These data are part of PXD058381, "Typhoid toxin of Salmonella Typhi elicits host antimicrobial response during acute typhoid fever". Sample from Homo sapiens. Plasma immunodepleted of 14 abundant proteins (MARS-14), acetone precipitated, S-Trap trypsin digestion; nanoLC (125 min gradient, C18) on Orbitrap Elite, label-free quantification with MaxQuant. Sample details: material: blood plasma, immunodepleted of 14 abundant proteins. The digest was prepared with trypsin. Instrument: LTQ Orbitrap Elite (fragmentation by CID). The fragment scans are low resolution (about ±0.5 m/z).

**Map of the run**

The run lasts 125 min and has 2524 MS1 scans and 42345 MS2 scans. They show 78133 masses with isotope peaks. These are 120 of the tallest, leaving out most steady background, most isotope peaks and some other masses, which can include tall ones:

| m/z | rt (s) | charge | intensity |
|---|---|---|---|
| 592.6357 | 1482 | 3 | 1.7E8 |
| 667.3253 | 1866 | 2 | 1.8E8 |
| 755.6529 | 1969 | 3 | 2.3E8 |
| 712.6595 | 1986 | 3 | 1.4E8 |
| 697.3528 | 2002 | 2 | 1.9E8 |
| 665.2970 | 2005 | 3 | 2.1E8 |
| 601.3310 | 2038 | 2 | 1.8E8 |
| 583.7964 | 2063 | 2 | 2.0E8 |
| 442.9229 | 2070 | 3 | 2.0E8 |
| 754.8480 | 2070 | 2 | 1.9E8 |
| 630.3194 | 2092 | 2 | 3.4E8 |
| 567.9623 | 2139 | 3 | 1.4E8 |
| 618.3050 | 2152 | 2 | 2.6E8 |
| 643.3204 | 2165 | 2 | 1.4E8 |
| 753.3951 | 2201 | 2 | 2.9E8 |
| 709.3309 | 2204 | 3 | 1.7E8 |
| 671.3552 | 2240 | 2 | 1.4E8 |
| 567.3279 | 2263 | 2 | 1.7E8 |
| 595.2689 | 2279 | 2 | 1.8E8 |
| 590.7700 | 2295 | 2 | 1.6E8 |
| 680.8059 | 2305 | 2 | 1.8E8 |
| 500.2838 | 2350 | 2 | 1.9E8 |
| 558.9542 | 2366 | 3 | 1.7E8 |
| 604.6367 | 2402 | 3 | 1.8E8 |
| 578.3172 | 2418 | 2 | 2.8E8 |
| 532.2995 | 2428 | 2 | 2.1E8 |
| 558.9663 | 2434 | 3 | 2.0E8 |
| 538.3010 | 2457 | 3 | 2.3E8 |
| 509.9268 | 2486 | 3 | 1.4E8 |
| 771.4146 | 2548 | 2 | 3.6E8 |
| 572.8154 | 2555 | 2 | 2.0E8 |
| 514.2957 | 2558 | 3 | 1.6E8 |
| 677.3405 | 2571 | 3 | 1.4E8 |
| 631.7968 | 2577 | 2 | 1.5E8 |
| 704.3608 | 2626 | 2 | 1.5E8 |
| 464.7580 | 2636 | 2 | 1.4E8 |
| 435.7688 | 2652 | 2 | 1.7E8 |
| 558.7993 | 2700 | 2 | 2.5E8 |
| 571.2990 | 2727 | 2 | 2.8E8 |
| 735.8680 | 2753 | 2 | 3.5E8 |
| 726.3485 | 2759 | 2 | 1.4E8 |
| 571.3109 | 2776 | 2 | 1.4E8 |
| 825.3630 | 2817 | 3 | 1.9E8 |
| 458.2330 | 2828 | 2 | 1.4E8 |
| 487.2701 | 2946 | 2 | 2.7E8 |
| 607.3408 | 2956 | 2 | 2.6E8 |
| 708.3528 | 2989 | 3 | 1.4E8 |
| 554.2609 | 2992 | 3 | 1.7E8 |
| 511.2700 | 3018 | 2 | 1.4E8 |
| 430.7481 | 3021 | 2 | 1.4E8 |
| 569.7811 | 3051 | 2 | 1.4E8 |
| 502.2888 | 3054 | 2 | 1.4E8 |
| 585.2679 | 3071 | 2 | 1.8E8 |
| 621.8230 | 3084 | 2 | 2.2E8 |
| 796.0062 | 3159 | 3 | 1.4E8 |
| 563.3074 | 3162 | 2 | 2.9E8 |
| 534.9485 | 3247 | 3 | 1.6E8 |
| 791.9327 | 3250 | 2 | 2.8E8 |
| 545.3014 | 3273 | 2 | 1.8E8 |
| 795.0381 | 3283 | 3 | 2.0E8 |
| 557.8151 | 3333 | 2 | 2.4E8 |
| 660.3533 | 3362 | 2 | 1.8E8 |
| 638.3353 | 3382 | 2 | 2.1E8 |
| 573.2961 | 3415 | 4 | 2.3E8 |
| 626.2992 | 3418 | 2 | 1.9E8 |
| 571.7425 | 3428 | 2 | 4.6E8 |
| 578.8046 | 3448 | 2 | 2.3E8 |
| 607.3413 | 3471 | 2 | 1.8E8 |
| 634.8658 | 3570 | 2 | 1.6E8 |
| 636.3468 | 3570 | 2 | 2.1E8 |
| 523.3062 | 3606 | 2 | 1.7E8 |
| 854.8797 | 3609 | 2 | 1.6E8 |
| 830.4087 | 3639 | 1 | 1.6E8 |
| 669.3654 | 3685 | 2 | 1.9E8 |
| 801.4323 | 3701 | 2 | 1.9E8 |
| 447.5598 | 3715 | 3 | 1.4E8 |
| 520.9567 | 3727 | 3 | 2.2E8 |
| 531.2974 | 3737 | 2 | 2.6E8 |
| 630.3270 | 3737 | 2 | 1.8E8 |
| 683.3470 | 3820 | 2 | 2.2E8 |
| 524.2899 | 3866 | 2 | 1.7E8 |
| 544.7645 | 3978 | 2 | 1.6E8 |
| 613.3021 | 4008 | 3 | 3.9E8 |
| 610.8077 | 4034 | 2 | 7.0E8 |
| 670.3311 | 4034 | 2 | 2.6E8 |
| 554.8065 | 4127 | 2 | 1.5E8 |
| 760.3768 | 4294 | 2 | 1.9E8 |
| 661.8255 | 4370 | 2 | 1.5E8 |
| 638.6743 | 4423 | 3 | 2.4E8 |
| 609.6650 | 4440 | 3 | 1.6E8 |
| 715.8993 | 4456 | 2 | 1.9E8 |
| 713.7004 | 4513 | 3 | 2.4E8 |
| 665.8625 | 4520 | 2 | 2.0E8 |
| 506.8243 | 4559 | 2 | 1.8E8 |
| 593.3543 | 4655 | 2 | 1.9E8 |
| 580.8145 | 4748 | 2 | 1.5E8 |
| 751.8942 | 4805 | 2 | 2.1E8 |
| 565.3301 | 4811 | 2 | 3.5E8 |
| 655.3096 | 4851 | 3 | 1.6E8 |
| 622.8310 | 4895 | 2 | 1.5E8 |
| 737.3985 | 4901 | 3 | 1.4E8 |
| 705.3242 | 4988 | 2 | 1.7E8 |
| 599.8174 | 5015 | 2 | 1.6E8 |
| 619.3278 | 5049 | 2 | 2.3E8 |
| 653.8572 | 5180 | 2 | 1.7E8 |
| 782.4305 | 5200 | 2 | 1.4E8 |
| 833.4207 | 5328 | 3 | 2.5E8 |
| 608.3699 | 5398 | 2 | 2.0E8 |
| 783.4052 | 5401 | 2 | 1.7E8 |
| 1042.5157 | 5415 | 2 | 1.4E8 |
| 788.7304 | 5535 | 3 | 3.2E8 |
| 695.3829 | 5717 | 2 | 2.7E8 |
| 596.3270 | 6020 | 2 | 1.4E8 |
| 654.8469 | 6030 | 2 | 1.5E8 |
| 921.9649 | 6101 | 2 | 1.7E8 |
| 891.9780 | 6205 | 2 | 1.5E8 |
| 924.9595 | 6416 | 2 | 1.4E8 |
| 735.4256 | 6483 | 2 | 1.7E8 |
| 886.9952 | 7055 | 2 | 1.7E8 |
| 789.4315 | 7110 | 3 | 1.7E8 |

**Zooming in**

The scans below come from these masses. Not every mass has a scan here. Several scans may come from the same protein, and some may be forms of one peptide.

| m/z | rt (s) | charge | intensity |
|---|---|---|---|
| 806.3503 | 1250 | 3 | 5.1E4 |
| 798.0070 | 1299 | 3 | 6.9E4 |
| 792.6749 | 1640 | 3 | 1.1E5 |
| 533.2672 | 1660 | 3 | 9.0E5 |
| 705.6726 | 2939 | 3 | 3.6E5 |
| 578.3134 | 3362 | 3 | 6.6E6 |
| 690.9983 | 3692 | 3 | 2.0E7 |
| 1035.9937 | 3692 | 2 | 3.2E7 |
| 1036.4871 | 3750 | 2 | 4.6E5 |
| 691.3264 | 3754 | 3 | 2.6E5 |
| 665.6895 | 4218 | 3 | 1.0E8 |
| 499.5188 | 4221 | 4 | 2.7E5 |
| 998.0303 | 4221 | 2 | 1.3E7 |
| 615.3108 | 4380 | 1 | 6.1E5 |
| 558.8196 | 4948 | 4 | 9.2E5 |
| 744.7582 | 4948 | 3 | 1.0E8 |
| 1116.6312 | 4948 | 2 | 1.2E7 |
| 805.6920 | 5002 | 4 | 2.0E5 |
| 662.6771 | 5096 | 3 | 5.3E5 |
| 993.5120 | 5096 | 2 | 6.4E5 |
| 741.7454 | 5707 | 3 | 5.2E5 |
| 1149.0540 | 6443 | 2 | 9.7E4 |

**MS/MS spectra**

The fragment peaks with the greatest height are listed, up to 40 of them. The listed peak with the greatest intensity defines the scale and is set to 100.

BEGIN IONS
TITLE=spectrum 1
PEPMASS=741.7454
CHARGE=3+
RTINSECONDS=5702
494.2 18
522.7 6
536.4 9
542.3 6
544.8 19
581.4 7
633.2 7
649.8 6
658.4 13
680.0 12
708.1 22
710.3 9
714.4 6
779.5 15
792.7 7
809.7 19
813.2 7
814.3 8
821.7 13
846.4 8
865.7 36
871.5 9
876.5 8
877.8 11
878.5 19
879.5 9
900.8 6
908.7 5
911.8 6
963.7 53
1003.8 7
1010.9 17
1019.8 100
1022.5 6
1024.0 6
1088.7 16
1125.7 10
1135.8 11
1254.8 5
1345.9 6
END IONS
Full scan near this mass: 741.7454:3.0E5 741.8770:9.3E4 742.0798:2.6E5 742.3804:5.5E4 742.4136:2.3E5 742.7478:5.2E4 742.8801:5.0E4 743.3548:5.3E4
Assigned peaks: 494.2 is y4+ | 779.5 is y6+ | 878.5 is y7+ | 1088.7 is y9+ | 544.8 is y9++ | 658.4 is y11++ | 708.1 is y12++ | 821.7 is y14++ | 1019.8 is y18++ | 710.3 is b7+ | 809.7 is b8+ | 908.7 is b9+ | 1022.5 is b10+ | 1135.8 is b11+ | 1345.9 is b13+ | 865.7 is b16++ | 963.7 is b18++ | 1010.9 is y18-H2O++ | 879.5 is y7+ M+1
Best match: GQPSVLQVVNLPIVERPVC[Trioxidation]K
Assignment confidence: 0.85
Protein: Prothrombin (F2, P00734)

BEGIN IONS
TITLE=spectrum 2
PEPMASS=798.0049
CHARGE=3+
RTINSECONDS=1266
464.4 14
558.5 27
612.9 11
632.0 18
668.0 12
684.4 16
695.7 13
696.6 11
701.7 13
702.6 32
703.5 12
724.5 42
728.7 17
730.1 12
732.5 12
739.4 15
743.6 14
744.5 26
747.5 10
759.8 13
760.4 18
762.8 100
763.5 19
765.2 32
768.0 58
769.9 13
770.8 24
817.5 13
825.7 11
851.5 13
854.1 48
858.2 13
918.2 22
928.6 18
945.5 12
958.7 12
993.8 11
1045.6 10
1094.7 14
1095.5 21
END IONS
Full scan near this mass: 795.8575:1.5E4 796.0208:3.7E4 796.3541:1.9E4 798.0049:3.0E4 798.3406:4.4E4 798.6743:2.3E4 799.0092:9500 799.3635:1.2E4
Assigned peaks: 702.6 is y6+ | 817.5 is y7+ | 632.0 is y11++ | 768.0 is y15++ | 825.7 is y16++ | 854.1 is y17++ | 918.2 is y18++ | 993.8 is y19++ | 1094.7 is y21++ | 743.6 is b7+ | 945.5 is b9+ | 558.5 is b5+ or y10++ | 724.5 is b15++ or y14++ | 928.6 is b9-NH3+ or y8-NH3+ | 703.5 is y6+ M+1
Best match: GM[Oxidation]DSC[Trioxidation]KGDSGGAFAVQDPNDKTK
Assignment confidence: 0.85
Protein: Complement C1s subcomponent (C1S, P09871)

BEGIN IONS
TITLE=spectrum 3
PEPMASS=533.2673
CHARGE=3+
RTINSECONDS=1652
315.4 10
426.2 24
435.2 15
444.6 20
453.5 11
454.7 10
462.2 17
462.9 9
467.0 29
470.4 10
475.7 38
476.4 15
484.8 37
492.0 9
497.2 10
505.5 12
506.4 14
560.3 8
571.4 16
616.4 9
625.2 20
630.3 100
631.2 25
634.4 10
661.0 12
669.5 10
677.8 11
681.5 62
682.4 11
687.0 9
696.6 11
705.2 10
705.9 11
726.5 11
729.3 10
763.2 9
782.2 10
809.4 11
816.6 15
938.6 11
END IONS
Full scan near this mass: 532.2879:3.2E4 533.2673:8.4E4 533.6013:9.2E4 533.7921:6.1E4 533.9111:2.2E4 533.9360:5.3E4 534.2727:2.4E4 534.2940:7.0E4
Assigned peaks: 315.4 is y3+ | 444.6 is y4+ | 630.3 is y5+ | 816.6 is y7+ | 687.0 is y12++ | 470.4 is b4+ | 571.4 is b5+ | 435.2 is b8++ | 484.8 is b9++ | 726.5 is b13++ | 631.2 is y5+ M+1
Best match: PKEDTPNSVWEPAK
Assignment confidence: 0.99
Protein: Complement C1s subcomponent (C1S, P09871)

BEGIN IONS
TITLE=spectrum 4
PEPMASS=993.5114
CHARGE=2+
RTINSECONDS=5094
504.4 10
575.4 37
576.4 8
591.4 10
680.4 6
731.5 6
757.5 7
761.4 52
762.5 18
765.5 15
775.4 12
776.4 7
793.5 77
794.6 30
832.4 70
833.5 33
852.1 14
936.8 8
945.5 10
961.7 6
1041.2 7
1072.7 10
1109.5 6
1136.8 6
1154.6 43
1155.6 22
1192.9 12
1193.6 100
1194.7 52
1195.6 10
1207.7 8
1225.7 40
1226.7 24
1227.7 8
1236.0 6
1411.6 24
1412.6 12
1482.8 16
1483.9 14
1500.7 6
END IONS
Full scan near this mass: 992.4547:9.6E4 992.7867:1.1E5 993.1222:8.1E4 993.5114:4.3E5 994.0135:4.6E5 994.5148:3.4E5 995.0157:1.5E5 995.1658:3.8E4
Assigned peaks: 504.4 is y5+ | 575.4 is y6+ | 761.4 is y7+ | 832.4 is y8+ | 945.5 is y9+ | 1193.6 is y11+ | 1500.7 is y14+ | 852.1 is y16++ | 680.4 is b7+ | 793.5 is b8+ | 1154.6 is b11+ | 1225.7 is b12+ | 1411.6 is b13+ | 1482.8 is b14+ | 775.4 is b8-H2O+ | 1136.8 is b11-H2O+ | 1207.7 is b12-H2O+ | 765.5 is a8+ | 576.4 is y6+ M+1 | 762.5 is y7+ M+1 | 776.4 is b8-H2O+ M+1 | 794.6 is b8+ M+1 | 833.5 is y8+ M+1 | 1155.6 is b11+ M+1 | 1194.7 is y11+ M+1 | 1226.7 is b12+ M+1 | 1412.6 is b13+ M+1 | 1483.9 is b14+ M+1
Best match: LAVTTHGLPC[Trioxidation]LAWASAQAK
Assignment confidence: 0.85
Protein: Prothrombin (F2, P00734)

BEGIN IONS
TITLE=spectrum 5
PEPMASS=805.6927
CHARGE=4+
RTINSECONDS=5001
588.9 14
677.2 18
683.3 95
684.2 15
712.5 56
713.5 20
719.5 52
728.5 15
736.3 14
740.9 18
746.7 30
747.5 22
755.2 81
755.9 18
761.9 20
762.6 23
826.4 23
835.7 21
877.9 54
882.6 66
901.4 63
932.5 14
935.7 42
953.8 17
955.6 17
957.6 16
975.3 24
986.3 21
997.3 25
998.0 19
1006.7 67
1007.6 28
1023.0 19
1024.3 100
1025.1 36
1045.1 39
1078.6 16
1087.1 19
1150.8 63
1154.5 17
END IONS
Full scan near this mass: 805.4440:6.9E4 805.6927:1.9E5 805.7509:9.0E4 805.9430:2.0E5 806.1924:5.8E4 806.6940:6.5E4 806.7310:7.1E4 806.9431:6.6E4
Assigned peaks: 712.5 is y12++ | 761.9 is y13++ | 826.4 is y14++ | 882.6 is y15++ | 588.9 is y15+++ | 1024.3 is y18++ | 683.3 is y18+++ | 877.9 is y24+++ | 901.4 is y25+++ | 728.5 is b14++ | 1154.5 is b11-H2O+ | 719.5 is b14-H2O++
Best match: ETWTANVGKGQPSVLQVVNLPIVERPVC[Carbamidomethyl]K picked at isotope +1
Assignment confidence: 0.90
Protein: Prothrombin (F2, P00734)

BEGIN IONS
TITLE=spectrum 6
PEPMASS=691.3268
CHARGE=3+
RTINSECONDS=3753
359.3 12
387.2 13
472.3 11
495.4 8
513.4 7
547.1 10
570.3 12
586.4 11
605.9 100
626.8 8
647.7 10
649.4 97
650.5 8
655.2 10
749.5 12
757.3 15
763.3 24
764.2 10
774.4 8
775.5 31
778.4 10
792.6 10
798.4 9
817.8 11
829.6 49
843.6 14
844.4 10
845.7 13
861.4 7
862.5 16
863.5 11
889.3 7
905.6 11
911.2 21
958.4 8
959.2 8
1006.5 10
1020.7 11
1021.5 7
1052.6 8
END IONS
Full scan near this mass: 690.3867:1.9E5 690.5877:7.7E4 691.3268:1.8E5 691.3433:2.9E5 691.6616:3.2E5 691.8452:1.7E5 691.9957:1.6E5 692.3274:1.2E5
Assigned peaks: 387.2 is y3+ | 774.4 is y6+ | 605.9 is y10++ | 649.4 is y11++ | 763.3 is y13++ | 775.5 is b8+ | 862.5 is b9+ | 843.6 is b16++ | 757.3 is b8-H2O+ or y6-NH3+ | 863.5 is b9+ M+1
Best match: SEGSSVN[Deamidated]LSPPLEQC[Carbamidomethyl]VPDR
Assignment confidence: 0.85
Protein: Prothrombin (F2, P00734)

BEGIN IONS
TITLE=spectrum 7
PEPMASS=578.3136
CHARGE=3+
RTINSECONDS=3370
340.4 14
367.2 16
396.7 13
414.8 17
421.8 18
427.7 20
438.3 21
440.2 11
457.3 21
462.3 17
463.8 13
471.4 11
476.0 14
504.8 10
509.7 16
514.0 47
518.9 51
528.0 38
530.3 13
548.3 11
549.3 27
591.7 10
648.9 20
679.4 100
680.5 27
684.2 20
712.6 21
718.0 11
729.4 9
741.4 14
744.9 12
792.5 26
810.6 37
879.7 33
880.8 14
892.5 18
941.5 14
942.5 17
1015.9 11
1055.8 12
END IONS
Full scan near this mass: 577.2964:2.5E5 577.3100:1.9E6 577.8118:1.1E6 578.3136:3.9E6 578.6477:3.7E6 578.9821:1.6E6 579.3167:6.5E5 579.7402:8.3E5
Assigned peaks: 367.2 is y3+ | 438.3 is y4+ | 679.4 is y6+ | 340.4 is y6++ | 792.5 is y7+ | 879.7 is y8+ | 440.2 is y8++ | 476.0 is y9++ | 810.6 is y15++ | 427.7 is b8++ | 941.5 is b9+ | 471.4 is b9++ | 528.0 is b10++ | 684.2 is b13++ | 712.6 is b14++ | 548.3 is y5-H2O+ | 549.3 is y5-NH3+ | 462.3 is b9-H2O++ | 518.9 is b10-H2O++ | 680.5 is y6+ M+1 | 880.8 is y8+ M+1
Best match: LPDRETAASLLQAGYK
Assignment confidence: 0.99
Protein: Prothrombin (F2, P00734)

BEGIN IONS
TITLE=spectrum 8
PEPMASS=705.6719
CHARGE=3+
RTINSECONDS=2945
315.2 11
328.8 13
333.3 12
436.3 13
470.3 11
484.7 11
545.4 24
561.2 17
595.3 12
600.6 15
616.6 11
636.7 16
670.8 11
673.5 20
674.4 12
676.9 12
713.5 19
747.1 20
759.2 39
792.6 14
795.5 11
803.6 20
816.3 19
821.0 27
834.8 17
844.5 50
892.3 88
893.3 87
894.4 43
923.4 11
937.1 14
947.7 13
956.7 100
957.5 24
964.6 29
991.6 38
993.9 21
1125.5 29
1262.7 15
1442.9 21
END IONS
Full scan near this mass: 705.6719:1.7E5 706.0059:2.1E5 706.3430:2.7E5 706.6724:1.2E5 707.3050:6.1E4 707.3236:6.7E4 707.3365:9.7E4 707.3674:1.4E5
Assigned peaks: 333.3 is y3+ | 545.4 is y5+ | 673.5 is y6+ | 964.6 is y9+ | 636.7 is y11++ | 759.2 is y13++ | 816.3 is y14++ | 923.4 is y16++ | 713.5 is b6+ | 844.5 is b7+ | 991.6 is b8+ | 1442.9 is b12+ | 834.8 is b14++ | 892.3 is b15++ | 595.3 is b15+++ | 956.7 is b16++ | 947.7 is b16-H2O++ | 674.4 is y6+ M+1
Best match: IRITDNMFC[Carbamidomethyl]AGYKPDEGK
Assignment confidence: 0.99
Protein: Prothrombin (F2, P00734)

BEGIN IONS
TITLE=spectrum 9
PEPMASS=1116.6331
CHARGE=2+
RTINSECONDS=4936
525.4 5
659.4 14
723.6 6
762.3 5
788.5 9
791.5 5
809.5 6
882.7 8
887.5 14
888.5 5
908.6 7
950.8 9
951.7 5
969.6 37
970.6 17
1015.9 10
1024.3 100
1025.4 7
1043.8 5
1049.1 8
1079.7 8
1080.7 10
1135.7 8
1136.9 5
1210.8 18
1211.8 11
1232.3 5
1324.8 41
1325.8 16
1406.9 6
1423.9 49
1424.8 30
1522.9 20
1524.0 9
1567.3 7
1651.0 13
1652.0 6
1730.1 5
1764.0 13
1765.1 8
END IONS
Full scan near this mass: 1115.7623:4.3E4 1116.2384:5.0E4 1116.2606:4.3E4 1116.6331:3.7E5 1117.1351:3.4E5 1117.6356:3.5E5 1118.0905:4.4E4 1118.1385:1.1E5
Relative to scan 1, the neutral mass is about 9.04 Da heavier. Shared peaks include that scan's b8+, b9+ and b11+. Moved by the same mass, divided by the ion's charge: scan 1's y6+ to 788.5, y7+ to 887.5, y18++ to 1024.3.
Assigned peaks: 659.4 is y5+ | 788.5 is y6+ | 887.5 is y7+ | 1210.8 is y10+ | 1324.8 is y11+ | 1423.9 is y12+ | 1522.9 is y13+ | 762.3 is y13++ | 1651.0 is y14+ | 1764.0 is y15+ | 882.7 is y15++ | 1024.3 is y18++ | 809.5 is b8+ | 908.6 is b9+ | 1135.7 is b11+ | 1730.1 is b16+ | 1043.8 is b19++ | 1406.9 is y12-NH3+ | 791.5 is b8-H2O+ | 888.5 is y7+ M+1 | 1136.9 is b11+ M+1 | 1211.8 is y10+ M+1 | 1325.8 is y11+ M+1 | 1424.8 is y12+ M+1 | 1524.0 is y13+ M+1 | 1652.0 is y14+ M+1 | 1765.1 is y15+ M+1
Best match: GQPSVLQVVNLPIVERPVC[Carbamidomethyl]K
Assignment confidence: 0.99
Protein: Prothrombin (F2, P00734)

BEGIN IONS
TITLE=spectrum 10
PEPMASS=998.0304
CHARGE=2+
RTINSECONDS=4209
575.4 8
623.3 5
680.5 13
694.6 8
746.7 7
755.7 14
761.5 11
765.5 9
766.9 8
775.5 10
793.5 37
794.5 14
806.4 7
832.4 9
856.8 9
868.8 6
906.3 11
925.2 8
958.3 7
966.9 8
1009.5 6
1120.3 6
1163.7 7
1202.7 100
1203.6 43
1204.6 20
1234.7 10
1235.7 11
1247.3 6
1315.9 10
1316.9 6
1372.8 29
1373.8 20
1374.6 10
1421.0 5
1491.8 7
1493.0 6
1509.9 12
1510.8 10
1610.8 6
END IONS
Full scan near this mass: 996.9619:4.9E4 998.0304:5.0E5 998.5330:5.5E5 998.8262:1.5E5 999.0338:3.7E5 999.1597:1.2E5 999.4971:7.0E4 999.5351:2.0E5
Against scan 4, this peptide measures about 9.04 Da heavier. The peaks in common include that scan's b7+, b8+, y6+, y7+ and y8+. Moved by the same mass: that scan's b11+ to 1163.7, b12+ to 1234.7, b13+ to 1421.0, y11+ to 1202.7, y14+ to 1509.9.
Assigned peaks: 575.4 is y6+ | 761.5 is y7+ | 832.4 is y8+ | 1202.7 is y11+ | 1315.9 is y12+ | 1372.8 is y13+ | 1509.9 is y14+ | 755.7 is y14++ | 1610.8 is y15+ | 856.8 is y16++ | 906.3 is y17++ | 680.5 is b7+ | 793.5 is b8+ | 1163.7 is b11+ | 1234.7 is b12+ | 1421.0 is b13+ | 925.2 is b18++ | 775.5 is b8-H2O+ | 765.5 is a8+ | 794.5 is b8+ M+1 | 1203.6 is y11+ M+1 | 1316.9 is y12+ M+1 | 1373.8 is y13+ M+1 | 1510.8 is y14+ M+1
Best match: LAVTTHGLPC[Carbamidomethyl]LAWASAQAK
Assignment confidence: 0.99
Protein: Prothrombin (F2, P00734)

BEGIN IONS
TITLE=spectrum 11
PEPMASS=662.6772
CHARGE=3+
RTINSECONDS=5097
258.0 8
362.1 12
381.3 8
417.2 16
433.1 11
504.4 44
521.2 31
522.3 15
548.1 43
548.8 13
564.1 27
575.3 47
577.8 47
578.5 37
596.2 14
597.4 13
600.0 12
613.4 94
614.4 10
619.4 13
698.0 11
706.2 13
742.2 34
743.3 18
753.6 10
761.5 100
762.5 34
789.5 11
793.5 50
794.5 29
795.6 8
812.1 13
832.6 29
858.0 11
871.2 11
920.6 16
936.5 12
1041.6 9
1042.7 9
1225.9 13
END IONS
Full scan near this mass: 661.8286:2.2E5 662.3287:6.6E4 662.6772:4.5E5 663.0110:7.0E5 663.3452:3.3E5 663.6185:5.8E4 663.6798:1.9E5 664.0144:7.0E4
Same neutral mass as scan 4, at another charge and at about the same time. Shared peaks include scan 4's b8+, b12+, y5+, y6+, y7+ and y8+.
Assigned peaks: 417.2 is y4+ | 504.4 is y5+ | 575.3 is y6+ | 761.5 is y7+ | 381.3 is y7++ | 832.6 is y8+ | 548.8 is y10++ | 793.5 is b8+ | 1041.6 is b10+ | 521.2 is b10++ | 577.8 is b11++ | 1225.9 is b12+ | 613.4 is b12++ | 742.2 is b14++ | 920.6 is b18++ | 812.1 is b16-H2O++ | 762.5 is y7+ M+1 | 794.5 is b8+ M+1
Best match: LAVTTHGLPC[Trioxidation]LAWASAQAK
Assignment confidence: 0.90
Protein: Prothrombin (F2, P00734)

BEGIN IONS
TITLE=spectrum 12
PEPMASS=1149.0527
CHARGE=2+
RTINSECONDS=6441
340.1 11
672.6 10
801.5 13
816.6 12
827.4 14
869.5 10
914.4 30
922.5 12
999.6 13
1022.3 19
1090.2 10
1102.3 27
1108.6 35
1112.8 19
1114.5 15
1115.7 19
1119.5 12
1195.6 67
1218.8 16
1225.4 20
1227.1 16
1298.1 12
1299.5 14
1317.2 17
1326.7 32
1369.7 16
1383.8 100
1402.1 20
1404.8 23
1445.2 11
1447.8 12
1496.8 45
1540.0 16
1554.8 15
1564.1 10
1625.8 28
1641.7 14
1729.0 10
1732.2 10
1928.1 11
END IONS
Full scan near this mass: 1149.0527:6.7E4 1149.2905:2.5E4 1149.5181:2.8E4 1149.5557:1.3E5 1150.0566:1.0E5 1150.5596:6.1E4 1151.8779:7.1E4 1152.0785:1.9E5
Assigned peaks: 1108.6 is y8+ | 1195.6 is y9+ | 1326.7 is y10+ | 1383.8 is y11+ | 1496.8 is y12+ | 1625.8 is y13+ | 672.6 is b7+ | 801.5 is b8+ | 914.4 is b9+ | 1102.3 is b11+
Best match: IVEGSDAEIGMSPW[Dioxidation]QVMLFR
Assignment confidence: 0.35
Protein: Prothrombin (F2, P00734), if the peptide is right

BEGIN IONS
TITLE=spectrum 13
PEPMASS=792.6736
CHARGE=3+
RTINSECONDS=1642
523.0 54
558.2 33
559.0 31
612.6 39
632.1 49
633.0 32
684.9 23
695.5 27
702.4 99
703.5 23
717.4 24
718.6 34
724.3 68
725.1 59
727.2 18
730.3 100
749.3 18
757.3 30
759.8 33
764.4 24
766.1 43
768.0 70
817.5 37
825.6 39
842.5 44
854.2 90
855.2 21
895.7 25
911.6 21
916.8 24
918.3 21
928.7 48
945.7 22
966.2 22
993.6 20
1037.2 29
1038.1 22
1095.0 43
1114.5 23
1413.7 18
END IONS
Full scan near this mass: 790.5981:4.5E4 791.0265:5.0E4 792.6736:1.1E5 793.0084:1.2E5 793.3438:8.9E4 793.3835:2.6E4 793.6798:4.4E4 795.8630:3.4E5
Relative to scan 2, the neutral mass is about 15.99 Da lighter. Recurring here: scan 2's y7+, y11++, y15++, y16++, y17++, y18++, y19++ and y21++. Shifted by that mass: scan 2's b7+ to 727.2.
Assigned peaks: 702.4 is y6+ | 817.5 is y7+ | 945.7 is y8+ | 523.0 is y9++ | 632.1 is y11++ | 724.3 is y14++ | 768.0 is y15++ | 825.6 is y16++ | 854.2 is y17++ | 918.3 is y18++ | 612.6 is y18+++ | 993.6 is y19++ | 1037.2 is y20++ | 1095.0 is y21++ | 730.3 is y21+++ | 727.2 is b7+ | 842.5 is b8+ | 1114.5 is b12+ | 1413.7 is b15-H2O+ | 703.5 is y6+ M+1
Best match: GMDSC[Trioxidation]KGDSGGAFAVQDPNDKTK
Assignment confidence: 0.85
Protein: Complement C1s subcomponent (C1S, P09871)

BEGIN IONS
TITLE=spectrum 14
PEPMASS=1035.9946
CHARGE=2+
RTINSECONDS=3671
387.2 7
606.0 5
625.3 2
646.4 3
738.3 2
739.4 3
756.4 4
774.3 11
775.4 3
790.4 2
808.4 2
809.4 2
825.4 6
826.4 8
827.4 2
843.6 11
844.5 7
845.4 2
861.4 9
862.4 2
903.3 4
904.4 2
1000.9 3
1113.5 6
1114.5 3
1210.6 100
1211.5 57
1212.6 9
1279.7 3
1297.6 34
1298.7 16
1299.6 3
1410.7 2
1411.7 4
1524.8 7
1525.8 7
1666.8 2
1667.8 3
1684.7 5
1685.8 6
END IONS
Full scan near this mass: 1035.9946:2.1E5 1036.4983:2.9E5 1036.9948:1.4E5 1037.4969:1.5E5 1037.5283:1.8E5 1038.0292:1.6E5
Assigned peaks: 387.2 is y3+ | 646.4 is y5+ | 903.3 is y7+ | 1113.5 is y9+ | 1210.6 is y10+ | 606.0 is y10++ | 1297.6 is y11+ | 1410.7 is y12+ | 1524.8 is y13+ | 861.4 is b9+ | 1684.7 is b16+ | 843.6 is b9-H2O+ | 1666.8 is b16-H2O+ | 1667.8 is b16-NH3+ | 774.3 is y6+ or b8+ | 844.5 is b9-H2O+ M+1 | 862.4 is b9+ M+1 | 904.4 is y7+ M+1 | 1114.5 is y9+ M+1 | 1211.5 is y10+ M+1 | 1298.7 is y11+ M+1 | 1525.8 is y13+ M+1 | 1685.8 is b16+ M+1
Best match: SEGSSVNLSPPLEQC[Carbamidomethyl]VPDR
Assignment confidence: 0.99
Protein: Prothrombin (F2, P00734)

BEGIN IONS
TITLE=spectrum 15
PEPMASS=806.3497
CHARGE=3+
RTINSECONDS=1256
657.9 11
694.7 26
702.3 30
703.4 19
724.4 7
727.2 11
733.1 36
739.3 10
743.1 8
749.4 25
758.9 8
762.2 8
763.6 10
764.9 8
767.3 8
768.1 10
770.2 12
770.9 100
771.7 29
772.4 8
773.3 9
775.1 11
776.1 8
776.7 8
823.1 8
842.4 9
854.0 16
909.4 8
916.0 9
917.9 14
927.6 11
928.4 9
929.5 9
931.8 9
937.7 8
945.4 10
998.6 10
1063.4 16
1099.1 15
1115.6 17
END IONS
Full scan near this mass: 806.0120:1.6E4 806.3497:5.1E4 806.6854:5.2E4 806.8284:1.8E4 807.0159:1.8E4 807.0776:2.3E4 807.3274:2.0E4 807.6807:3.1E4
Assigned peaks: 702.3 is y6+ | 945.4 is y8+ | 1115.6 is y10+ | 724.4 is y14++ | 854.0 is y17++ | 917.9 is y18++ | 1099.1 is y21++ | 733.1 is y21+++ | 768.1 is y15++ or b7+
Best match: GM[Dioxidation]DSC[Carbamidomethyl]KGDSGGAFAVQDPNDKTK
Assignment confidence: 0.40
Protein: Complement C1s subcomponent (C1S, P09871), if the peptide is right

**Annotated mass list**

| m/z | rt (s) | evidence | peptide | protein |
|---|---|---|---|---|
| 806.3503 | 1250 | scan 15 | GM[Dioxidation]DSC[Carbamidomethyl]KGDSGGAFAVQDPNDKTK (only a guess) | C1S, if the peptide is right |
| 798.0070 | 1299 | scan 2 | GM[Oxidation]DSC[Trioxidation]KGDSGGAFAVQDPNDKTK | C1S |
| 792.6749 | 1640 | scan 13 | GMDSC[Trioxidation]KGDSGGAFAVQDPNDKTK | C1S |
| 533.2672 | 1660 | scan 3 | PKEDTPNSVWEPAK | C1S |
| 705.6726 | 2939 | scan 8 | IRITDNMFC[Carbamidomethyl]AGYKPDEGK | F2 |
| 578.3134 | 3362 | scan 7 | LPDRETAASLLQAGYK | F2 |
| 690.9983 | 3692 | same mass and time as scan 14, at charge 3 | SEGSSVNLSPPLEQC[Carbamidomethyl]VPDR | F2 |
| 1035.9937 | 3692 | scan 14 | SEGSSVNLSPPLEQC[Carbamidomethyl]VPDR | F2 |
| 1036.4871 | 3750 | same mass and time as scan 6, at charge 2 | SEGSSVN[Deamidated]LSPPLEQC[Carbamidomethyl]VPDR | F2 |
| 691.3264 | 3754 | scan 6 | SEGSSVN[Deamidated]LSPPLEQC[Carbamidomethyl]VPDR | F2 |
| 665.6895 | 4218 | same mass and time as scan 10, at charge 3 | LAVTTHGLPC[Carbamidomethyl]LAWASAQAK | F2 |
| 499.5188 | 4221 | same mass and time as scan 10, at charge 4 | LAVTTHGLPC[Carbamidomethyl]LAWASAQAK | F2 |
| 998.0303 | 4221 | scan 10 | LAVTTHGLPC[Carbamidomethyl]LAWASAQAK | F2 |
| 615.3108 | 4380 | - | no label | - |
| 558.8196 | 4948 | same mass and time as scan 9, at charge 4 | GQPSVLQVVNLPIVERPVC[Carbamidomethyl]K | F2 |
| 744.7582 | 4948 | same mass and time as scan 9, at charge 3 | GQPSVLQVVNLPIVERPVC[Carbamidomethyl]K | F2 |
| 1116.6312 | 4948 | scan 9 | GQPSVLQVVNLPIVERPVC[Carbamidomethyl]K | F2 |
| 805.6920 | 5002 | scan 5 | ETWTANVGKGQPSVLQVVNLPIVERPVC[Carbamidomethyl]K picked at isotope +1 | F2 |
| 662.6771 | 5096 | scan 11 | LAVTTHGLPC[Trioxidation]LAWASAQAK | F2 |
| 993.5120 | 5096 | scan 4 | LAVTTHGLPC[Trioxidation]LAWASAQAK | F2 |
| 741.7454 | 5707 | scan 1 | GQPSVLQVVNLPIVERPVC[Trioxidation]K | F2 |
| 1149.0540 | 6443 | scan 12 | IVEGSDAEIGMSPW[Dioxidation]QVMLFR (only a guess) | F2, if the peptide is right |

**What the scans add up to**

- Scans 1, 4, 5, 6, 7, 8, 9, 10, 11 and 14: 6 peptides of Prothrombin (F2, P00734). These scans cover residues 199-217, 225-243, 483-498, 509-537 and 542-559 of its 622 residues. Scan 12 may belong here too.
- Scans 2, 3 and 13: 2 peptides of Complement C1s subcomponent (C1S, P09871). These scans cover residues 295-308 and 624-646 of its 688 residues. Scan 15 may belong here too.